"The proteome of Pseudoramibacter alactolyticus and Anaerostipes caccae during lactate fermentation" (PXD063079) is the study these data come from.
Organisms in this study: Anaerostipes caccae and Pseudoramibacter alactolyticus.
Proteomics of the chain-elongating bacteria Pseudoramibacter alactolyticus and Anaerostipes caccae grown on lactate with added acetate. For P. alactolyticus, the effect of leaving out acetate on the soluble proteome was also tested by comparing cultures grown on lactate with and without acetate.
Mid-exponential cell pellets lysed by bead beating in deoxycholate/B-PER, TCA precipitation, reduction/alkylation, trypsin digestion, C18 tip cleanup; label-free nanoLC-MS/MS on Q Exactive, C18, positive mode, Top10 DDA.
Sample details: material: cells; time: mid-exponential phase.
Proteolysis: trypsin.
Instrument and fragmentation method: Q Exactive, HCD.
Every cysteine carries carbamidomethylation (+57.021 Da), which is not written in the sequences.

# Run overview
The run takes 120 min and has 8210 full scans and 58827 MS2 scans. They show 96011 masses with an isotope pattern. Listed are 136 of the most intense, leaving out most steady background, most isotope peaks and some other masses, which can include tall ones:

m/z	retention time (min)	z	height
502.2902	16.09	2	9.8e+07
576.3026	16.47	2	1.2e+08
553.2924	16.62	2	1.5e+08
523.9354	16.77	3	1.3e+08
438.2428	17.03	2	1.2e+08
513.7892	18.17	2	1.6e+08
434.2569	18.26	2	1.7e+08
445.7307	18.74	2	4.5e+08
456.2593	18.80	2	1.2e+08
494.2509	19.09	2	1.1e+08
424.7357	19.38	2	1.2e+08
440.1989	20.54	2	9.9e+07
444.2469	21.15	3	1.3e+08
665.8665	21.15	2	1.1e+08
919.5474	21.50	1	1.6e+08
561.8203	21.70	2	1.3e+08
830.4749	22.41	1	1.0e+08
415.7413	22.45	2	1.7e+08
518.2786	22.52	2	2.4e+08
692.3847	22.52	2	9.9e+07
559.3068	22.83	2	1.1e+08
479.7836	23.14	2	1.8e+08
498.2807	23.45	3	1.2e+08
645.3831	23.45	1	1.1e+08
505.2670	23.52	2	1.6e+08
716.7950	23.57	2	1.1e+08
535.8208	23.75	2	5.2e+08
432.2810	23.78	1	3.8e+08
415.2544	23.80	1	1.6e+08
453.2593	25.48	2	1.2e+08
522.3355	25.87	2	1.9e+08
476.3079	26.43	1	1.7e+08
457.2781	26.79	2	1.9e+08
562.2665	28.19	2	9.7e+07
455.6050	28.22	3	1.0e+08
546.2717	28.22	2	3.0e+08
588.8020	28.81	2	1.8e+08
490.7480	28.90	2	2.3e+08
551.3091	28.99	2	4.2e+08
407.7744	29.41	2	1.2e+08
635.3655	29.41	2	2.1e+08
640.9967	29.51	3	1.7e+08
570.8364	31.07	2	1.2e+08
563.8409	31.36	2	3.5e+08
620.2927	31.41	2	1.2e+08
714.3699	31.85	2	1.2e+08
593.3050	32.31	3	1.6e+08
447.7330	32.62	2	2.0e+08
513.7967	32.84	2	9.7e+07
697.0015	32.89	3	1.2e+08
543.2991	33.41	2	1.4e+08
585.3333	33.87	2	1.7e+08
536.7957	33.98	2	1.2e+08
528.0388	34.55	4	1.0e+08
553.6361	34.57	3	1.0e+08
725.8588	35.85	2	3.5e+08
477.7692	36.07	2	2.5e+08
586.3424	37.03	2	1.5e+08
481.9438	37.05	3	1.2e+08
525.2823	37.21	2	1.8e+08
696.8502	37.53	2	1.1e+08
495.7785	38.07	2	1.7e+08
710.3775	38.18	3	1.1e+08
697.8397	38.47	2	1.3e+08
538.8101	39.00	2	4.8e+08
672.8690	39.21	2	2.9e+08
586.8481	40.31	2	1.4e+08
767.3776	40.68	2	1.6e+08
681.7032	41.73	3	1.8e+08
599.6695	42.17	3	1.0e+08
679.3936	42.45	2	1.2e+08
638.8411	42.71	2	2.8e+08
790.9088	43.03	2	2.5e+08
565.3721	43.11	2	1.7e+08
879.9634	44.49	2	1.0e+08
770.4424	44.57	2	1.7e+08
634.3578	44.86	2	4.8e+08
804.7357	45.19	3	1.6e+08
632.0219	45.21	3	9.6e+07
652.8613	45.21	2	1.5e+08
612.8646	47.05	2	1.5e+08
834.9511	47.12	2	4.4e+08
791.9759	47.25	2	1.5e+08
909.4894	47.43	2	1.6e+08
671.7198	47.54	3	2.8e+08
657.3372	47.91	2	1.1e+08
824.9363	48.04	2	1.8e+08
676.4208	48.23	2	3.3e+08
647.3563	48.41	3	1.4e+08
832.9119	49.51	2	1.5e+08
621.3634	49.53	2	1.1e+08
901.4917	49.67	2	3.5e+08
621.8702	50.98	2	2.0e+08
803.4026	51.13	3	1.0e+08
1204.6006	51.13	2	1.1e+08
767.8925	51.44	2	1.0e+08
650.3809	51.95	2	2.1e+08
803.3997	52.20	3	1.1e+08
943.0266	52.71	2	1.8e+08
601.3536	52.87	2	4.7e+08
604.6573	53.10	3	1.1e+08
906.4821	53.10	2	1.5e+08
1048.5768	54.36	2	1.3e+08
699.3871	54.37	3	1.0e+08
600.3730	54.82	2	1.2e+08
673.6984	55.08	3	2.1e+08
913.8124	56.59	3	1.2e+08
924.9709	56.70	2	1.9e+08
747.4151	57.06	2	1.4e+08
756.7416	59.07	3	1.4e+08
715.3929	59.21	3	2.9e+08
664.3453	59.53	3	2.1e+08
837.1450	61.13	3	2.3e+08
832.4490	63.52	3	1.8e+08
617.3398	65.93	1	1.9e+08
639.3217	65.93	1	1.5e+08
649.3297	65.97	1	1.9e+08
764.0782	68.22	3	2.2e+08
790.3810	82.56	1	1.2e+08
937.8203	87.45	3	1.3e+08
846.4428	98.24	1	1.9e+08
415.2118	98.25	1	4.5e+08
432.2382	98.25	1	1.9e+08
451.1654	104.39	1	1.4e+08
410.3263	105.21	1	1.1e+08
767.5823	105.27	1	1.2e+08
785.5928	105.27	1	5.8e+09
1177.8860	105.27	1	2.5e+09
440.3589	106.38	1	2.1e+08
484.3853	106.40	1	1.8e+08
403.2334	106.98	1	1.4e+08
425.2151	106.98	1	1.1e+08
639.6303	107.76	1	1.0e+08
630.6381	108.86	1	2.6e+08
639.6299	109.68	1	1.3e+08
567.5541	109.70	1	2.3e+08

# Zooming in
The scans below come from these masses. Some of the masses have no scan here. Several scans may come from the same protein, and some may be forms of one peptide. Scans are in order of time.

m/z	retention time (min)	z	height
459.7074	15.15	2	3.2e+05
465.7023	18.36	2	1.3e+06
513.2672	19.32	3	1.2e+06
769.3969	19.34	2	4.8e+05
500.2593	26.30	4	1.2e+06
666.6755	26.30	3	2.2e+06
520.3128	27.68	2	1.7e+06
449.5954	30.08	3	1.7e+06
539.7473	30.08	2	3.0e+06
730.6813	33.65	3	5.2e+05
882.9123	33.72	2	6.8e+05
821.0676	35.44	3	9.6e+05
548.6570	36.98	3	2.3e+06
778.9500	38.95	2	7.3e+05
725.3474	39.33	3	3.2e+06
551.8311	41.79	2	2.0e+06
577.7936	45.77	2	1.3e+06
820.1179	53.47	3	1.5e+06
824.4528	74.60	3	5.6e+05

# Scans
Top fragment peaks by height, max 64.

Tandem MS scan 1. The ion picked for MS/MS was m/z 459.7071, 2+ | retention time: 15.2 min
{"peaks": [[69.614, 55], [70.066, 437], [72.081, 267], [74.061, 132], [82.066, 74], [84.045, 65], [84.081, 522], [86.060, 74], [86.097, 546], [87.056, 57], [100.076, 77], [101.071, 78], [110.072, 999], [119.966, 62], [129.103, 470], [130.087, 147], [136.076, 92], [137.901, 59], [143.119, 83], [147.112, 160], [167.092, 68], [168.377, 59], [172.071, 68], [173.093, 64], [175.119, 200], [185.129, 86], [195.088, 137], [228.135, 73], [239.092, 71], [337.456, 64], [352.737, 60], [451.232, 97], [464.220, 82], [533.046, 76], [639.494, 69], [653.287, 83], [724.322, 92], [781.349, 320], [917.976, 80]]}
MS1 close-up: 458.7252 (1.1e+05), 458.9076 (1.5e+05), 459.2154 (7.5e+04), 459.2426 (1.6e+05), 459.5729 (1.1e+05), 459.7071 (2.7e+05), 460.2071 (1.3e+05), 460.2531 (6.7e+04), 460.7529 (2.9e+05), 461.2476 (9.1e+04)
Rank 1: HGASDFER [confident, 99%]
Fragment annotation: 175.119 [y1]; 451.232 [y3]; 653.287 [y5]; 724.322 [y6]; 781.349 [y7]; 195.088 [b2]; 167.092 [a2]; 84.045 [imm. E-18]; 110.072 [imm. H]

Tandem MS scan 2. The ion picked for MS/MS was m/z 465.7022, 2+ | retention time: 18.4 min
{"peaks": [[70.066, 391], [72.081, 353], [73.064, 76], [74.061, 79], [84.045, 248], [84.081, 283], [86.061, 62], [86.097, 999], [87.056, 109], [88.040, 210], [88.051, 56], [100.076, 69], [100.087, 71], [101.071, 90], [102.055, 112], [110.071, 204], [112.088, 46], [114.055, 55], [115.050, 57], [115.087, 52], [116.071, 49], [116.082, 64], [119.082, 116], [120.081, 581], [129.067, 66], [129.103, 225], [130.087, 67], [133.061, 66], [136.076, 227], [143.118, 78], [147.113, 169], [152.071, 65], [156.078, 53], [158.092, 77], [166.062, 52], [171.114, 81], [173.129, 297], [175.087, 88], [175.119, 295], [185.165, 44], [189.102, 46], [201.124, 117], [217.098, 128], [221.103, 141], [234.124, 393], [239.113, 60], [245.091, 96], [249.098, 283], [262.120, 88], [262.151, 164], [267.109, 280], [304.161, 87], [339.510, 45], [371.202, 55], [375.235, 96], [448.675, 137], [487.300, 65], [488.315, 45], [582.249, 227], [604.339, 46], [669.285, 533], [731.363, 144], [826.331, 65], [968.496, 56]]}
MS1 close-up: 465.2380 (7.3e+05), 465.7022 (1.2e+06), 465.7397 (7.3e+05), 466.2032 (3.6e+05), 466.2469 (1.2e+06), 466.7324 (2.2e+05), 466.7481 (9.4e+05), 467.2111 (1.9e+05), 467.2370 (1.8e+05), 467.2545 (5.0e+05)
Rank 1: NFSDYER [fairly confident, 95%]
Fragment annotation: 175.119 [y1]; 304.161 [y2]; 582.249 [y4]; 669.285 [y5]; 262.120 [b2]; 158.092 [y1-17]; 245.091 [b2-17]; 87.056 [a1]; 234.124 [a2]; 84.045 [imm. E-18]; 88.040 [imm. D]; 102.055 [imm. E]; 112.088 [imm. R-17]; 120.081 [imm. F]; 136.076 [imm. Y]

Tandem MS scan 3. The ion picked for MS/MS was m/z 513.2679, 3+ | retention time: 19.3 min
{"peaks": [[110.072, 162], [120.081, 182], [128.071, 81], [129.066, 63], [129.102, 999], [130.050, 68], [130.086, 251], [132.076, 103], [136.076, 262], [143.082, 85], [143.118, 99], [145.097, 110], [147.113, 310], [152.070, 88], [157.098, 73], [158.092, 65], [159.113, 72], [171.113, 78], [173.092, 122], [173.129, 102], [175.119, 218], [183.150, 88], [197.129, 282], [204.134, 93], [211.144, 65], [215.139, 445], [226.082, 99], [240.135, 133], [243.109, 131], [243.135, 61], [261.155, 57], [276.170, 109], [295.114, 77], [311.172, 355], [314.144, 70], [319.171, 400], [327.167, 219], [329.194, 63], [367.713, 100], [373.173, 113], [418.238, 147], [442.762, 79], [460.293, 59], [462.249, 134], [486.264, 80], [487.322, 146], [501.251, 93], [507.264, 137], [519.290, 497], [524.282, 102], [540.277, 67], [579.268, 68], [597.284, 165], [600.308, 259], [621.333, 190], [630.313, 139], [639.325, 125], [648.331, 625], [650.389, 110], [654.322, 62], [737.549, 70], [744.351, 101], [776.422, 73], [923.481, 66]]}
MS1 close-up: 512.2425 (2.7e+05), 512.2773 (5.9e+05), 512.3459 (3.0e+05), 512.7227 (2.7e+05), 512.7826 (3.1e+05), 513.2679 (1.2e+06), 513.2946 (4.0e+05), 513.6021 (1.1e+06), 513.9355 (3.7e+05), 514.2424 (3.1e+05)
Rank 1: EIEKDFKETVGSR [confident, 99%]
Fragment annotation: 175.119 [y1]; 319.171 [y3]; 418.238 [y4]; 519.290 [y5]; 648.331 [y6]; 776.422 [y7]; 923.481 [y8]; 462.249 [y8(2+)]; 243.135 [b2]; 158.092 [y1-17]; 630.313 [y6-18]; 639.325 [y11-18(2+)]; 597.284 [b5-18]; 744.351 [b6-18]; 373.173 [b6-17(2+)]; 501.251 [b8-18(2+)]; 215.139 [a2]; 507.264 [p-18(3+)]; 120.081 [imm. F]

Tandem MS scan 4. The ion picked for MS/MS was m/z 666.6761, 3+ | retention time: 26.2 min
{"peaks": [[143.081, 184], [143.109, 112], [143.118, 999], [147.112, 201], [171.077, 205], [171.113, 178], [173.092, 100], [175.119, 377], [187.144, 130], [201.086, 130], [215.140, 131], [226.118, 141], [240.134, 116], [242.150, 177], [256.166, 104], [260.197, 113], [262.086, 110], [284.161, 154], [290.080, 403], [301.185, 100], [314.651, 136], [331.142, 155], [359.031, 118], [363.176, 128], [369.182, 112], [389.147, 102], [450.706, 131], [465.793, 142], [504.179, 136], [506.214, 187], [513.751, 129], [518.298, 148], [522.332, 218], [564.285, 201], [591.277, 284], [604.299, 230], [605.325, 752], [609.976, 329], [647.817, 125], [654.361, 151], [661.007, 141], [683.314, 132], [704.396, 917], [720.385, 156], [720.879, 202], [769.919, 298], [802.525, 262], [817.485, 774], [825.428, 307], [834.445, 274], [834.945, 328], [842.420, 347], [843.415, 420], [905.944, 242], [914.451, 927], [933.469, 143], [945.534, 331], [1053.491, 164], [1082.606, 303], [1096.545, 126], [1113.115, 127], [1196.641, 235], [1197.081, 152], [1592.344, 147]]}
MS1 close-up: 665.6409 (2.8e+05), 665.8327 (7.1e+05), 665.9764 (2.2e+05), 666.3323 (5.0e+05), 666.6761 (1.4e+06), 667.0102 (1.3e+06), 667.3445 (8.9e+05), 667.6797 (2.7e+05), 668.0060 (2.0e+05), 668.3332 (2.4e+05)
Rank 1: GICEVDKNHQLVSITER [confident, 99%]
Fragment annotation: 175.119 [y1]; 518.298 [y4]; 605.325 [y5]; 704.396 [y6]; 817.485 [y7]; 945.534 [y8]; 1082.606 [y9]; 1196.641 [y10]; 720.385 [y12(2+)]; 769.919 [y13(2+)]; 834.445 [y14(2+)]; 914.451 [y15(2+)]; 609.976 [y15(3+)]; 171.113 [b2]; 331.142 [b3]; 1053.491 [b9]; 591.277 [b10(2+)]; 647.817 [b11(2+)]; 654.361 [y11-17(2+)]; 825.428 [y14-18(2+)]; 905.944 [y15-17(2+)]; 143.118 [a2]; 661.007 [p-17(3+)]; 187.144 [internal IT-28]; 215.140 [internal IT]; 242.150 [internal QL]; 262.086 [internal CE-28]; 290.080 [internal CE]; 389.147 [internal CEV]; 504.179 [internal CEVD]; 834.945 [y14(2+) 13C]

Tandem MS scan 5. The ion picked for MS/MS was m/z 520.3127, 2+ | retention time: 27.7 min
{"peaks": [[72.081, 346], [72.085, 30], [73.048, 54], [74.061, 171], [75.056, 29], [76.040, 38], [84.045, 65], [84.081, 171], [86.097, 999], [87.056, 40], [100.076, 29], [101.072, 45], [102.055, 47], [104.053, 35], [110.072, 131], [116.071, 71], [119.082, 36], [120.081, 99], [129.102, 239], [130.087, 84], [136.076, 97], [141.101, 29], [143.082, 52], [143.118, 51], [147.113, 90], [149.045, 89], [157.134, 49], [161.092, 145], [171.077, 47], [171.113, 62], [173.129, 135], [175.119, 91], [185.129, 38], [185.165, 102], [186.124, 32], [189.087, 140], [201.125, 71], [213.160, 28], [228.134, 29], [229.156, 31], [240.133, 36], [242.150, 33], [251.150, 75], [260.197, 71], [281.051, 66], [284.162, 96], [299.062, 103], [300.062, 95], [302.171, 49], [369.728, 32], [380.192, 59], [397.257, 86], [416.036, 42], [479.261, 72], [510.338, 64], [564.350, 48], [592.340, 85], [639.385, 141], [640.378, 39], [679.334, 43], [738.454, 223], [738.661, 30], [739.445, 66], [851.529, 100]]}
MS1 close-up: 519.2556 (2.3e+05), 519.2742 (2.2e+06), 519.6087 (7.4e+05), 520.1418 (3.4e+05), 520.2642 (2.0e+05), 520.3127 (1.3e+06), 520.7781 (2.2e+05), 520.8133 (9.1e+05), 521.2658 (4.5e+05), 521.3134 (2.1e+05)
Rank 1: TSIVEIHLK [confident, 99%]
Fragment annotation: 147.113 [y1]; 260.197 [y2]; 397.257 [y3]; 510.338 [y4]; 639.385 [y5]; 738.454 [y6]; 369.728 [y6(2+)]; 851.529 [y7]; 189.087 [b2]; 302.171 [b3]; 129.102 [y1-18]; 130.087 [y1-17]; 171.077 [b2-18]; 284.162 [b3-18]; 74.061 [a1]; 161.092 [a2]; 173.129 [internal SI-28]; 185.165 [internal IV-28]; 201.125 [internal SI]; 213.160 [internal IV]; 251.150 [internal IH]; 380.192 [internal EIH]; 479.261 [internal VEIH]; 72.081 [imm. V]; 84.045 [imm. E-18]; 84.081 [imm. K-17]; 86.097 [imm. L/I]; 102.055 [imm. E]; 110.072 [imm. H]

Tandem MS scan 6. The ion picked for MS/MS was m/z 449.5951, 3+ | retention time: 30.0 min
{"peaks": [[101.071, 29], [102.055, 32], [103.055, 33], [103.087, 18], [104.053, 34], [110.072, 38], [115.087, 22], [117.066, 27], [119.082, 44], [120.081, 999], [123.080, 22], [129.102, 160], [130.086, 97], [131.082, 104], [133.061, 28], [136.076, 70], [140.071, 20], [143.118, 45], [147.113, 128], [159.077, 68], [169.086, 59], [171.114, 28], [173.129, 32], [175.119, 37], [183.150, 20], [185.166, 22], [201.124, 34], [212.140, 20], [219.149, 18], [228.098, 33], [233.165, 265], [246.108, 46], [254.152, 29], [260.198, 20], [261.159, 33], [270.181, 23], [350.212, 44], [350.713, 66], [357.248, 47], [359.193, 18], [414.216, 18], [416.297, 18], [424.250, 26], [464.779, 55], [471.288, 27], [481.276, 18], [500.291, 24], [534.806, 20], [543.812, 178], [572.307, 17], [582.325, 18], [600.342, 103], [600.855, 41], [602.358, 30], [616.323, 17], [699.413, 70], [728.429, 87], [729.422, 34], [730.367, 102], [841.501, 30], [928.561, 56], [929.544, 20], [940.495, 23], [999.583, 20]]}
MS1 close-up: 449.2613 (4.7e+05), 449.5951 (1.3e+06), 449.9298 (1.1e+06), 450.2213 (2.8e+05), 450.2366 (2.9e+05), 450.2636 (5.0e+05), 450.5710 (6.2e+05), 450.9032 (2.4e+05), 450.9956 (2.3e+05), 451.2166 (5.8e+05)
Rank 1: FLSASLKENPLK [confident, 99%]
Fragment annotation: 147.113 [y1]; 260.198 [y2]; 357.248 [y3]; 471.288 [y4]; 600.342 [y5]; 728.429 [y6]; 841.501 [y7]; 928.561 [y8]; 464.779 [y8(2+)]; 999.583 [y9]; 500.291 [y9(2+)]; 543.812 [y10(2+)]; 261.159 [b2]; 129.102 [y1-18]; 130.086 [y1-17]; 582.325 [y5-18]; 534.806 [y10-18(2+)]; 729.422 [b7-18]; 233.165 [a2]; 131.082 [internal SA-28]; 159.077 [internal SA]; 173.129 [internal LS-28]; 201.124 [internal LS]; 228.098 [internal SAS-18]; 246.108 [internal SAS]; 359.193 [internal LSAS]; 102.055 [imm. E]; 120.081 [imm. F]

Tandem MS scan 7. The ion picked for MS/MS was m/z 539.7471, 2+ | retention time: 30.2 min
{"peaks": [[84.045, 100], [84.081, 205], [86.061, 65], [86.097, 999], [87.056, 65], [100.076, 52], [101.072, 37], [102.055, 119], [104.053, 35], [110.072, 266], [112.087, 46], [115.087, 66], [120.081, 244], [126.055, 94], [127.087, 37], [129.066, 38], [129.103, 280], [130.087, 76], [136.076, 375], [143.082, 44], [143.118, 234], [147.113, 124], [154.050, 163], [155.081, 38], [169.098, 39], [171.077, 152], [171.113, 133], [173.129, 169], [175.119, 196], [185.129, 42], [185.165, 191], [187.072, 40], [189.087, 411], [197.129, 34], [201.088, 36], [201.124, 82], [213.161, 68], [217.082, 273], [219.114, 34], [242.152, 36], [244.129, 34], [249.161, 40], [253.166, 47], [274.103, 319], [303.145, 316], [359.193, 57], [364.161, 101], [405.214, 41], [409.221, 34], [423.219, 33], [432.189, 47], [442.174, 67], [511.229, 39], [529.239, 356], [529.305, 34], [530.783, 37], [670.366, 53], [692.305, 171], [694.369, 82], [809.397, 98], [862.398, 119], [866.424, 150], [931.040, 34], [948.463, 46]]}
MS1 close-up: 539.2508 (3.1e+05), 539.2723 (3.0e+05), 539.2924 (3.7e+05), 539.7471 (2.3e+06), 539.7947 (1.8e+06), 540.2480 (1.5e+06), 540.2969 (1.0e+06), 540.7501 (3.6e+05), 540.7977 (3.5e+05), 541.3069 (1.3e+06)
Rank 1: SEGLYPEHF [confident, 99%]
Fragment annotation: 303.145 [y2]; 432.189 [y3]; 529.239 [y4]; 692.305 [y5]; 862.398 [y7]; 217.082 [b2]; 274.103 [b3]; 511.229 [y4-18]; 189.087 [a2]; 143.118 [internal GL-28]; 171.113 [internal GL]; 187.072 [internal EG]; 364.161 [internal PEH]; 84.045 [imm. E-18]; 86.097 [imm. L/I]; 102.055 [imm. E]; 110.072 [imm. H]; 120.081 [imm. F]; 136.076 [imm. Y]
Probable co-eluting peptide: LRDWVFSR, 2+, precursor 539.79. Ions: 175.119 [y1]; 409.221 [y3]; 670.366 [b5]; 694.369 [y5]; 809.397 [y6]

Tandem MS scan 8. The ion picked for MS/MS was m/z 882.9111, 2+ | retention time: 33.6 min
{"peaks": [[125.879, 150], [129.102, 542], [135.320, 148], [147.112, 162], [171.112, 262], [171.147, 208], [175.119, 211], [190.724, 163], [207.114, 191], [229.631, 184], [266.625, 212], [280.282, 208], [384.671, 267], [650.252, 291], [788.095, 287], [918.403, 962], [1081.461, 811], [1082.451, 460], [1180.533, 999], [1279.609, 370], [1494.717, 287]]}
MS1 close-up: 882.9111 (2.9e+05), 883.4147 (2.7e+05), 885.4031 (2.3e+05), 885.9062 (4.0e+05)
Rank 1: IGADEVVYPEEEMGAR [fairly confident, 90%]
Fragment annotation: 175.119 [y1]; 918.403 [y8]; 1081.461 [y9]; 1180.533 [y10]; 1279.609 [y11]; 171.112 [b2]

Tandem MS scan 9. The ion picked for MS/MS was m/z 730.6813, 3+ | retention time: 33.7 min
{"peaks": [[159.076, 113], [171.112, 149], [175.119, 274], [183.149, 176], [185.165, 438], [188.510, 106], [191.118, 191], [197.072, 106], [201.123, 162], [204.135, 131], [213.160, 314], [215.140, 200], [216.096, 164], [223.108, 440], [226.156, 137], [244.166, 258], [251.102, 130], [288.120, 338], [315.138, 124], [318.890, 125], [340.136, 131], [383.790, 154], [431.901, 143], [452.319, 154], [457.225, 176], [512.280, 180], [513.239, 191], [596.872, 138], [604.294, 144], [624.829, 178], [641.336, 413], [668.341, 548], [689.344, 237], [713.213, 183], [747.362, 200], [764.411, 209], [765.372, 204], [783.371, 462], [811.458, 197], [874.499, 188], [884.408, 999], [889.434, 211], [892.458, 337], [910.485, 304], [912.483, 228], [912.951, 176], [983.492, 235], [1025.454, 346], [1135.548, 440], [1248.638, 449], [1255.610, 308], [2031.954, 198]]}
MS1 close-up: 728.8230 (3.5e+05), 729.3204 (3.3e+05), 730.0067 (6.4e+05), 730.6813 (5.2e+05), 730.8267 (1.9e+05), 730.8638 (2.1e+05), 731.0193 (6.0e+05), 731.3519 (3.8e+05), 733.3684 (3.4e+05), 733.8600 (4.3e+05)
Rank 1: FAM[Oxidation]VGYHLGNTVTDSGYVSR [fairly confident, 90%]
Fragment annotation: 175.119 [y1]; 668.341 [y6]; 783.371 [y7]; 884.408 [y8]; 983.492 [y9]; 1255.610 [y12]; 912.951 [y17(2+)]; 604.294 [b11(2+)]; 765.372 [y7-18]; 191.118 [a2]; 457.225 [internal VGYH]

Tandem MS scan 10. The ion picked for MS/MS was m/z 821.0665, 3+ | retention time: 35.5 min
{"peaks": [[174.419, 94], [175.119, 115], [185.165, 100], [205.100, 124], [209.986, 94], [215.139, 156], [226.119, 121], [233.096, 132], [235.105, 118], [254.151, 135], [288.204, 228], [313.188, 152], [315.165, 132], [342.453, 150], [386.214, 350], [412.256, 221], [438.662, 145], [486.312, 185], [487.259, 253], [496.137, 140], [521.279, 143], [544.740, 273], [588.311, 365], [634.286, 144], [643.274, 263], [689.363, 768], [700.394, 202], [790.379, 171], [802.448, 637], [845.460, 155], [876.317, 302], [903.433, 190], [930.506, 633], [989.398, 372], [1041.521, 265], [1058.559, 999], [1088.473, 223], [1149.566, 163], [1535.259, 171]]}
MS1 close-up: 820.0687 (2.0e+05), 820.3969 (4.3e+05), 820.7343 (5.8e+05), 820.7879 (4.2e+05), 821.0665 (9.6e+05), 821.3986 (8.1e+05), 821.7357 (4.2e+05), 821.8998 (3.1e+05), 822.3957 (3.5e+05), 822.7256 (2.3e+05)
Rank 1: N[Deamidated]GEKDNGCIVNTVQQITTTPNR picked at isotope +1 [tentative, 50%]; or NGEKDN[Deamidated]GCIVNTVQQITTTPNR picked at isotope +1 [tentative, 40%]
Fragment annotation (first sequence): 175.119 [y1]; 386.214 [y3]; 487.259 [y4]; 588.311 [y5]; 689.363 [y6]; 802.448 [y7]; 930.506 [y8]; 1058.559 [y9]; 876.317 [b8]; 438.662 [b8(2+)]; 989.398 [b9]; 1088.473 [b10]; 544.740 [b10(2+)]; 1041.521 [y9-17]; 521.279 [y9-17(2+)]; 643.274 [b12-18(2+)]; 215.139 [internal IT]; 315.165 [internal GEK]

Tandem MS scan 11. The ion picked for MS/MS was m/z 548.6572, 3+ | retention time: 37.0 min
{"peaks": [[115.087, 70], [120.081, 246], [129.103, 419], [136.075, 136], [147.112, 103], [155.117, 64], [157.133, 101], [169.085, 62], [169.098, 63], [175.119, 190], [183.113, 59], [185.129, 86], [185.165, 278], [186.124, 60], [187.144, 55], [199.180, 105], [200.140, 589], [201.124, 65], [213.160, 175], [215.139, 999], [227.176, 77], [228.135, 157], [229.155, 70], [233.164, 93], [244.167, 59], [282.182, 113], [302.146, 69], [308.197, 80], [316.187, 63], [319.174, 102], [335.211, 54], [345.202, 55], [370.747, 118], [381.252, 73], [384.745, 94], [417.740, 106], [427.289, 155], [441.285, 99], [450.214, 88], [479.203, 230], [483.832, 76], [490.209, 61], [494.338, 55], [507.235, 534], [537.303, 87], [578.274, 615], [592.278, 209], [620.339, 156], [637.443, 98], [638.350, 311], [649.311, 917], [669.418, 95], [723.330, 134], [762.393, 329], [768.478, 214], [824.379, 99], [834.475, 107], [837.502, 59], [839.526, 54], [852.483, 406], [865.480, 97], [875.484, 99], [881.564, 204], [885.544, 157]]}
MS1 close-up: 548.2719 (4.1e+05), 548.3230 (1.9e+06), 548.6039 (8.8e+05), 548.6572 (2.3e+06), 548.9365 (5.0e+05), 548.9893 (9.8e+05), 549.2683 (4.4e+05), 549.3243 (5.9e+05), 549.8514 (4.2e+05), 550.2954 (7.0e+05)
Rank 1: MKKPALVILAAGMGSR picked at isotope +1 [confident, 99%]
Fragment annotation: 175.119 [y1]; 319.174 [y3]; 450.214 [y4]; 507.235 [y5]; 578.274 [y6]; 649.311 [y7]; 762.393 [y8]; 875.484 [y9]; 669.418 [b6]; 335.211 [b6(2+)]; 768.478 [b7]; 384.745 [b7(2+)]; 881.564 [b8]; 441.285 [b8(2+)]; 302.146 [y3-17]; 490.209 [y5-17]; 282.182 [internal PAL]; 381.252 [internal PALV]; 494.338 [internal PALVI]

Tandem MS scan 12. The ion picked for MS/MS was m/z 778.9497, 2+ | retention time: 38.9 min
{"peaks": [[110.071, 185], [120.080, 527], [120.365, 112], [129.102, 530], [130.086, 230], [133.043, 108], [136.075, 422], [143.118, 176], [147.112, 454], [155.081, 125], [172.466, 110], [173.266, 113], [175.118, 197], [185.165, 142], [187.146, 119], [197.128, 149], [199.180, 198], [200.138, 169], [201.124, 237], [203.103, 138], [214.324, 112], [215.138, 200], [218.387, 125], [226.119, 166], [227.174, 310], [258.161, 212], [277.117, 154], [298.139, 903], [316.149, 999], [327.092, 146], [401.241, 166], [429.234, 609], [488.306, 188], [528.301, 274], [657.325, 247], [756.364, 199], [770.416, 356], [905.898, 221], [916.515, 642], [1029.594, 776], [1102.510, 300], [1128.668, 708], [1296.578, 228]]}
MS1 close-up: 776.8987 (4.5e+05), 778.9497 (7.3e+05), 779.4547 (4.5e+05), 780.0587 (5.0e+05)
Rank 1: DSLIVIGNKEDLIK [fairly confident, 90%]
Fragment annotation: 147.112 [y1]; 488.306 [y4]; 916.515 [y8]; 1029.594 [y9]; 1128.668 [y10]; 316.149 [b3]; 429.234 [b4]; 528.301 [b5]; 129.102 [y1-18]; 130.086 [y1-17]; 298.139 [b3-18]; 401.241 [a4]; 199.180 [internal LI-28]; 201.124 [internal SL]; 227.174 [internal LI]

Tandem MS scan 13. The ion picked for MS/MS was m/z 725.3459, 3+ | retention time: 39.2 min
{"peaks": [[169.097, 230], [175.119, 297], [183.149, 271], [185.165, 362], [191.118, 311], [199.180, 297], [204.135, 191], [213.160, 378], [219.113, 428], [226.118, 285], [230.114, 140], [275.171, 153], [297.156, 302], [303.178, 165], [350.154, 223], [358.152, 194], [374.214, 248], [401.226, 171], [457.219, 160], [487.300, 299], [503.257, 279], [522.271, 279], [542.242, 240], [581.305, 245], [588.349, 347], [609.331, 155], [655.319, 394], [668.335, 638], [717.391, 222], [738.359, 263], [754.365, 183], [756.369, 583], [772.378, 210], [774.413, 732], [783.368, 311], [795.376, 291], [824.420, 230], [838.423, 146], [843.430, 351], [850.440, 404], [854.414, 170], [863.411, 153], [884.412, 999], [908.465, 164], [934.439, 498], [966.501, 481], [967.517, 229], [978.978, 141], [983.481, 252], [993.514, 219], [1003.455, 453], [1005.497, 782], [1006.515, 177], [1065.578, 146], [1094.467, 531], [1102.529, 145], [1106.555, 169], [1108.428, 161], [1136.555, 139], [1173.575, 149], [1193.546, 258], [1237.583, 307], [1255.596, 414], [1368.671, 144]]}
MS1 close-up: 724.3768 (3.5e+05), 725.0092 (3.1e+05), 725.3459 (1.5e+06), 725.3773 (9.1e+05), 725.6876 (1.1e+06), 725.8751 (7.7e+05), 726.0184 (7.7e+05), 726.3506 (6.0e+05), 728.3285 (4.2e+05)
Against scan 9, the neutral mass is about 16.01 Da lighter. Recurring here: that scan's y1, y6, y7, y8, y9 and y12.
Rank 1: FAMVGYHLGNTVTDSGYVSR [fairly confident, 90%]
Fragment annotation: 175.119 [y1]; 581.305 [y5]; 668.335 [y6]; 783.368 [y7]; 884.412 [y8]; 983.481 [y9]; 1255.596 [y12]; 1368.671 [y13]; 863.411 [y16(2+)]; 219.113 [b2]; 350.154 [b3]; 1237.583 [y12-18]; 854.414 [y16-18(2+)]; 191.118 [a2]; 358.152 [internal GYH]; 457.219 [internal VGYH]

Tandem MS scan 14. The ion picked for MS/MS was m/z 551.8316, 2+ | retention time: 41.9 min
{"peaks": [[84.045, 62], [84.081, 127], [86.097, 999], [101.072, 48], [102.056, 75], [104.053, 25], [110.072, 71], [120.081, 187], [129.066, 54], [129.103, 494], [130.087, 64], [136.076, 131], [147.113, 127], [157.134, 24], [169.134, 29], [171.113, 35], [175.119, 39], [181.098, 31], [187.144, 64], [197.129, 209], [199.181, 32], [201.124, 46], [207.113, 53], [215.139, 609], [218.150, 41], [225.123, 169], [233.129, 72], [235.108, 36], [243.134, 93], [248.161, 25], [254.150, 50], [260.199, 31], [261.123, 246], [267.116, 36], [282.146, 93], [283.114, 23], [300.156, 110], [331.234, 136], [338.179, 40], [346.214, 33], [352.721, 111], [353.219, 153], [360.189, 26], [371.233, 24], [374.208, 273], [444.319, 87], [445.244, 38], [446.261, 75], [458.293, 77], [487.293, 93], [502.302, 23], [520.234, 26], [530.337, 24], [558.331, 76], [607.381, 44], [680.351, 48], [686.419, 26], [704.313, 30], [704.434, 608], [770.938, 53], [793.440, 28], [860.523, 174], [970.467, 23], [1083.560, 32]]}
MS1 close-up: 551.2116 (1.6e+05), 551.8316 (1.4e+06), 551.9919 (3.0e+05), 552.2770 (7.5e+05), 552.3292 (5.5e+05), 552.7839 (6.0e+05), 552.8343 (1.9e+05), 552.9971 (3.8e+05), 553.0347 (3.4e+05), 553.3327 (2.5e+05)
Rank 1: EIGVPYILAK [confident, 99%]
Fragment annotation: 147.113 [y1]; 218.150 [y2]; 331.234 [y3]; 444.319 [y4]; 607.381 [y5]; 704.434 [y6]; 352.721 [y6(2+)]; 860.523 [y8]; 243.134 [b2]; 300.156 [b3]; 129.103 [y1-18]; 130.087 [y1-17]; 201.124 [y2-17]; 225.123 [b2-18]; 282.146 [b3-18]; 102.056 [a1]; 215.139 [a2]; 169.134 [internal VP-28]; 171.113 [internal IG]; 197.129 [internal VP]; 233.129 [internal PY-28]; 254.150 [internal GVP]; 261.123 [internal PY]; 360.189 [internal VPY]; 374.208 [internal PYI]; 487.293 [internal PYIL]; 558.331 [internal PYILA]; 84.045 [imm. E-18]; 84.081 [imm. K-17]; 86.097 [imm. L/I]; 136.076 [imm. Y]

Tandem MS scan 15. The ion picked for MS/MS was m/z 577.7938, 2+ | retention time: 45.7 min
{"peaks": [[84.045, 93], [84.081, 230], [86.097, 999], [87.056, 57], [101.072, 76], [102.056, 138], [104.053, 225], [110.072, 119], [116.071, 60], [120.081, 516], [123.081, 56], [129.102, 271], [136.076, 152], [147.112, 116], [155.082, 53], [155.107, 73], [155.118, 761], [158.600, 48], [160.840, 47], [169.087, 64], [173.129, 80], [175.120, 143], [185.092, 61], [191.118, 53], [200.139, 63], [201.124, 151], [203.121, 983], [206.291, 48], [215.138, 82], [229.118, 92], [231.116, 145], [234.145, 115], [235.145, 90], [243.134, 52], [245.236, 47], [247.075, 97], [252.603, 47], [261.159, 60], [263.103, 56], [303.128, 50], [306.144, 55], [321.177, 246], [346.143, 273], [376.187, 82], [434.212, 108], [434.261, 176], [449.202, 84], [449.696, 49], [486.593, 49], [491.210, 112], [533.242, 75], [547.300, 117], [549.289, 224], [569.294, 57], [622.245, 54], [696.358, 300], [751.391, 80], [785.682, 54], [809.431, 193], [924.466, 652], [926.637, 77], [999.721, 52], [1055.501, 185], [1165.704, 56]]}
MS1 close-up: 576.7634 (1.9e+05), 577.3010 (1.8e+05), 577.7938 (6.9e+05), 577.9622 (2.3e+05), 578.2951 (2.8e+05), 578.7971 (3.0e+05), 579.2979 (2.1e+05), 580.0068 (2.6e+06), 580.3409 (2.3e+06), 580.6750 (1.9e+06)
Rank 1: VMDLFDLSSK [confident, 99%]
Fragment annotation: 147.112 [y1]; 234.145 [y2]; 321.177 [y3]; 434.261 [y4]; 549.289 [y5]; 696.358 [y6]; 809.431 [y7]; 924.466 [y8]; 1055.501 [y9]; 231.116 [b2]; 346.143 [b3]; 129.102 [y1-18]; 203.121 [a2]; 173.129 [internal LS-28]; 201.124 [internal LS]; 229.118 [internal DL]; 247.075 [internal MD]; 261.159 [internal LF]; 263.103 [internal FD]; 376.187 [internal DLF]; 491.210 [internal DLFD]; 84.081 [imm. K-17]; 86.097 [imm. L/I]; 104.053 [imm. M]; 120.081 [imm. F]

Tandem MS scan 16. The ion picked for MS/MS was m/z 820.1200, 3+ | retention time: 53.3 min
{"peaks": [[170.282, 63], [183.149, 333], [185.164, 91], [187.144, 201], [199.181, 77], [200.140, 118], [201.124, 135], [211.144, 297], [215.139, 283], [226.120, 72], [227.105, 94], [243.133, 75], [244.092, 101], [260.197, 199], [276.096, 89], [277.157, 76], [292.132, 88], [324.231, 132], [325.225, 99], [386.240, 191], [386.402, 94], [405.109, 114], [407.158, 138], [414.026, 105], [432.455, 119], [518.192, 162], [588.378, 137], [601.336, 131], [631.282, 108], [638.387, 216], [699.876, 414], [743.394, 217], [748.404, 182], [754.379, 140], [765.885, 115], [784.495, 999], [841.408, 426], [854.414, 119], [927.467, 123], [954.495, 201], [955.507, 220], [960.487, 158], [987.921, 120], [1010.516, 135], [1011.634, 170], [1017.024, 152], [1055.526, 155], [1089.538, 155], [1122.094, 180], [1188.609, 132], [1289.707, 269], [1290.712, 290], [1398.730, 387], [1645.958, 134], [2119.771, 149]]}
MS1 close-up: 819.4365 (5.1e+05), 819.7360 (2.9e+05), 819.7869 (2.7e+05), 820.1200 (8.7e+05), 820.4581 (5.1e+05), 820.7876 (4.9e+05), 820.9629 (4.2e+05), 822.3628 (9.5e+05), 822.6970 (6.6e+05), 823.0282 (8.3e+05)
Rank 1: ITPLLCDELIYDQVPVKAEIK picked at isotope +1 [fairly confident, 90%]
Fragment annotation: 260.197 [y2]; 588.378 [y5]; 784.495 [y7]; 1011.634 [y9]; 1289.707 [y11]; 960.487 [y16(2+)]; 1017.024 [y17(2+)]; 1122.094 [y19(2+)]; 748.404 [y19(3+)]; 215.139 [b2]; 1055.526 [b9]; 187.144 [a2]; 325.225 [internal PVK]; 405.109 [internal CDE]; 407.158 [internal YDQ]; 518.192 [internal LCDE]; 638.387 [internal PVKAEI]; 1290.712 [y11 13C]

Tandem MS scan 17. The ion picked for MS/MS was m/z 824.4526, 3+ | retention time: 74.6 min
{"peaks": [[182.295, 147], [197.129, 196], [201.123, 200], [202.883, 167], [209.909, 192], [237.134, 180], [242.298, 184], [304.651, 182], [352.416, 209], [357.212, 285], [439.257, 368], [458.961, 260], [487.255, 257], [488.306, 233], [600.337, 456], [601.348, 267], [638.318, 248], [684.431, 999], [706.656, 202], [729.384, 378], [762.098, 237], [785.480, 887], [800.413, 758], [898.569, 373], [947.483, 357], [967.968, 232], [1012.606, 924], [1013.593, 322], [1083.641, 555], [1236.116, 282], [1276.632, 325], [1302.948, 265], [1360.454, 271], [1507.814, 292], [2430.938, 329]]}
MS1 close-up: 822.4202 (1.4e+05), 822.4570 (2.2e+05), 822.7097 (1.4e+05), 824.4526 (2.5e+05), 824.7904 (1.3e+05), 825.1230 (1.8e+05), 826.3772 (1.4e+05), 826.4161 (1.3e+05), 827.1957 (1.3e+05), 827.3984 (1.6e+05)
Rank 1: TGKEALEAFQEALANITPVLEVK [confident, 99%]
Fragment annotation: 488.306 [y4]; 684.431 [y6]; 785.480 [y7]; 898.569 [y8]; 1012.606 [y9]; 1083.641 [y10]; 487.255 [b5]; 600.337 [b6]; 729.384 [b7]; 800.413 [b8]; 947.483 [b9]; 638.318 [b12(2+)]; 357.212 [y3-18]; 197.129 [internal PV]; 439.257 [internal PVLE]

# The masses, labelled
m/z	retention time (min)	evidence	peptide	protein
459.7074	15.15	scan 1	HGASDFER	Rubredoxin (B0MA39)
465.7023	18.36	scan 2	NFSDYER	Rubredoxin (B0MA39)
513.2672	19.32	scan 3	EIEKDFKETVGSR	Nucleotidyl transferase domain-containing protein (B0MB92)
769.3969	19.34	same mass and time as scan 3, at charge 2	EIEKDFKETVGSR	Nucleotidyl transferase domain-containing protein (B0MB92)
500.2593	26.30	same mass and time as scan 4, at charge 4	GICEVDKNHQLVSITER	Nucleotidyl transferase domain-containing protein (B0MB92)
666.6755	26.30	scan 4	GICEVDKNHQLVSITER	Nucleotidyl transferase domain-containing protein (B0MB92)
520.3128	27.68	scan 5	TSIVEIHLK	TrkA N-terminal domain protein (B0M9L1)
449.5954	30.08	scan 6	FLSASLKENPLK	Nucleotidyl transferase domain-containing protein (B0MB92)
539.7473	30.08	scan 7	SEGLYPEHF	Nucleotidyl transferase domain-containing protein (B0MB92)
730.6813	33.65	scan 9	FAM[Oxidation]VGYHLGNTVTDSGYVSR	Nucleotidyl transferase domain-containing protein (B0MB92)
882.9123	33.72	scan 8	IGADEVVYPEEEMGAR	TrkA N-terminal domain protein (B0M9L1)
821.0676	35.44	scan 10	N[Deamidated]GEKDNGCIVNTVQQITTTPNR picked at isotope +1 (uncertain)	Rubredoxin (B0MA39)
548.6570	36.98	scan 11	MKKPALVILAAGMGSR picked at isotope +1	Nucleotidyl transferase domain-containing protein (B0MB92)
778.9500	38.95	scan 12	DSLIVIGNKEDLIK	TrkA N-terminal domain protein (B0M9L1)
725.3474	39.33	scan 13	FAMVGYHLGNTVTDSGYVSR	Nucleotidyl transferase domain-containing protein (B0MB92)
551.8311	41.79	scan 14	EIGVPYILAK	TrkA N-terminal domain protein (B0M9L1)
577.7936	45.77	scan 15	VMDLFDLSSK	TrkA N-terminal domain protein (B0M9L1)
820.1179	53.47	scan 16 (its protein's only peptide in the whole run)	ITPLLCDELIYDQVPVKAEIK picked at isotope +1	Type II secretion system protein G (B0MI07) (rests on one peptide)
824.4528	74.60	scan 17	TGKEALEAFQEALANITPVLEVK	rpsG

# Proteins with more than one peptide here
- Scans 1, 2 and 10: 3 peptides of Rubredoxin (ANACAC_00413, B0MA39, Anaerostipes caccae). These scans cover residues 20-41, 92-98 and 192-199 of its 201 residues.
- Scans 3, 4, 6, 7, 9, 11 and 13: 6 peptides of Nucleotidyl transferase domain-containing protein (ANACAC_00819, B0MB92, Anaerostipes caccae). These scans cover residues 1-16, 56-68, 148-184, 235-246 and 296-304 of its 304 residues.
- Scans 5, 8, 12, 14 and 15: 5 peptides of TrkA N-terminal domain protein (ANACAC_00238, B0M9L1, Anaerostipes caccae). These scans cover residues 117-126, 139-154, 164-182 and 226-239 of its 241 residues.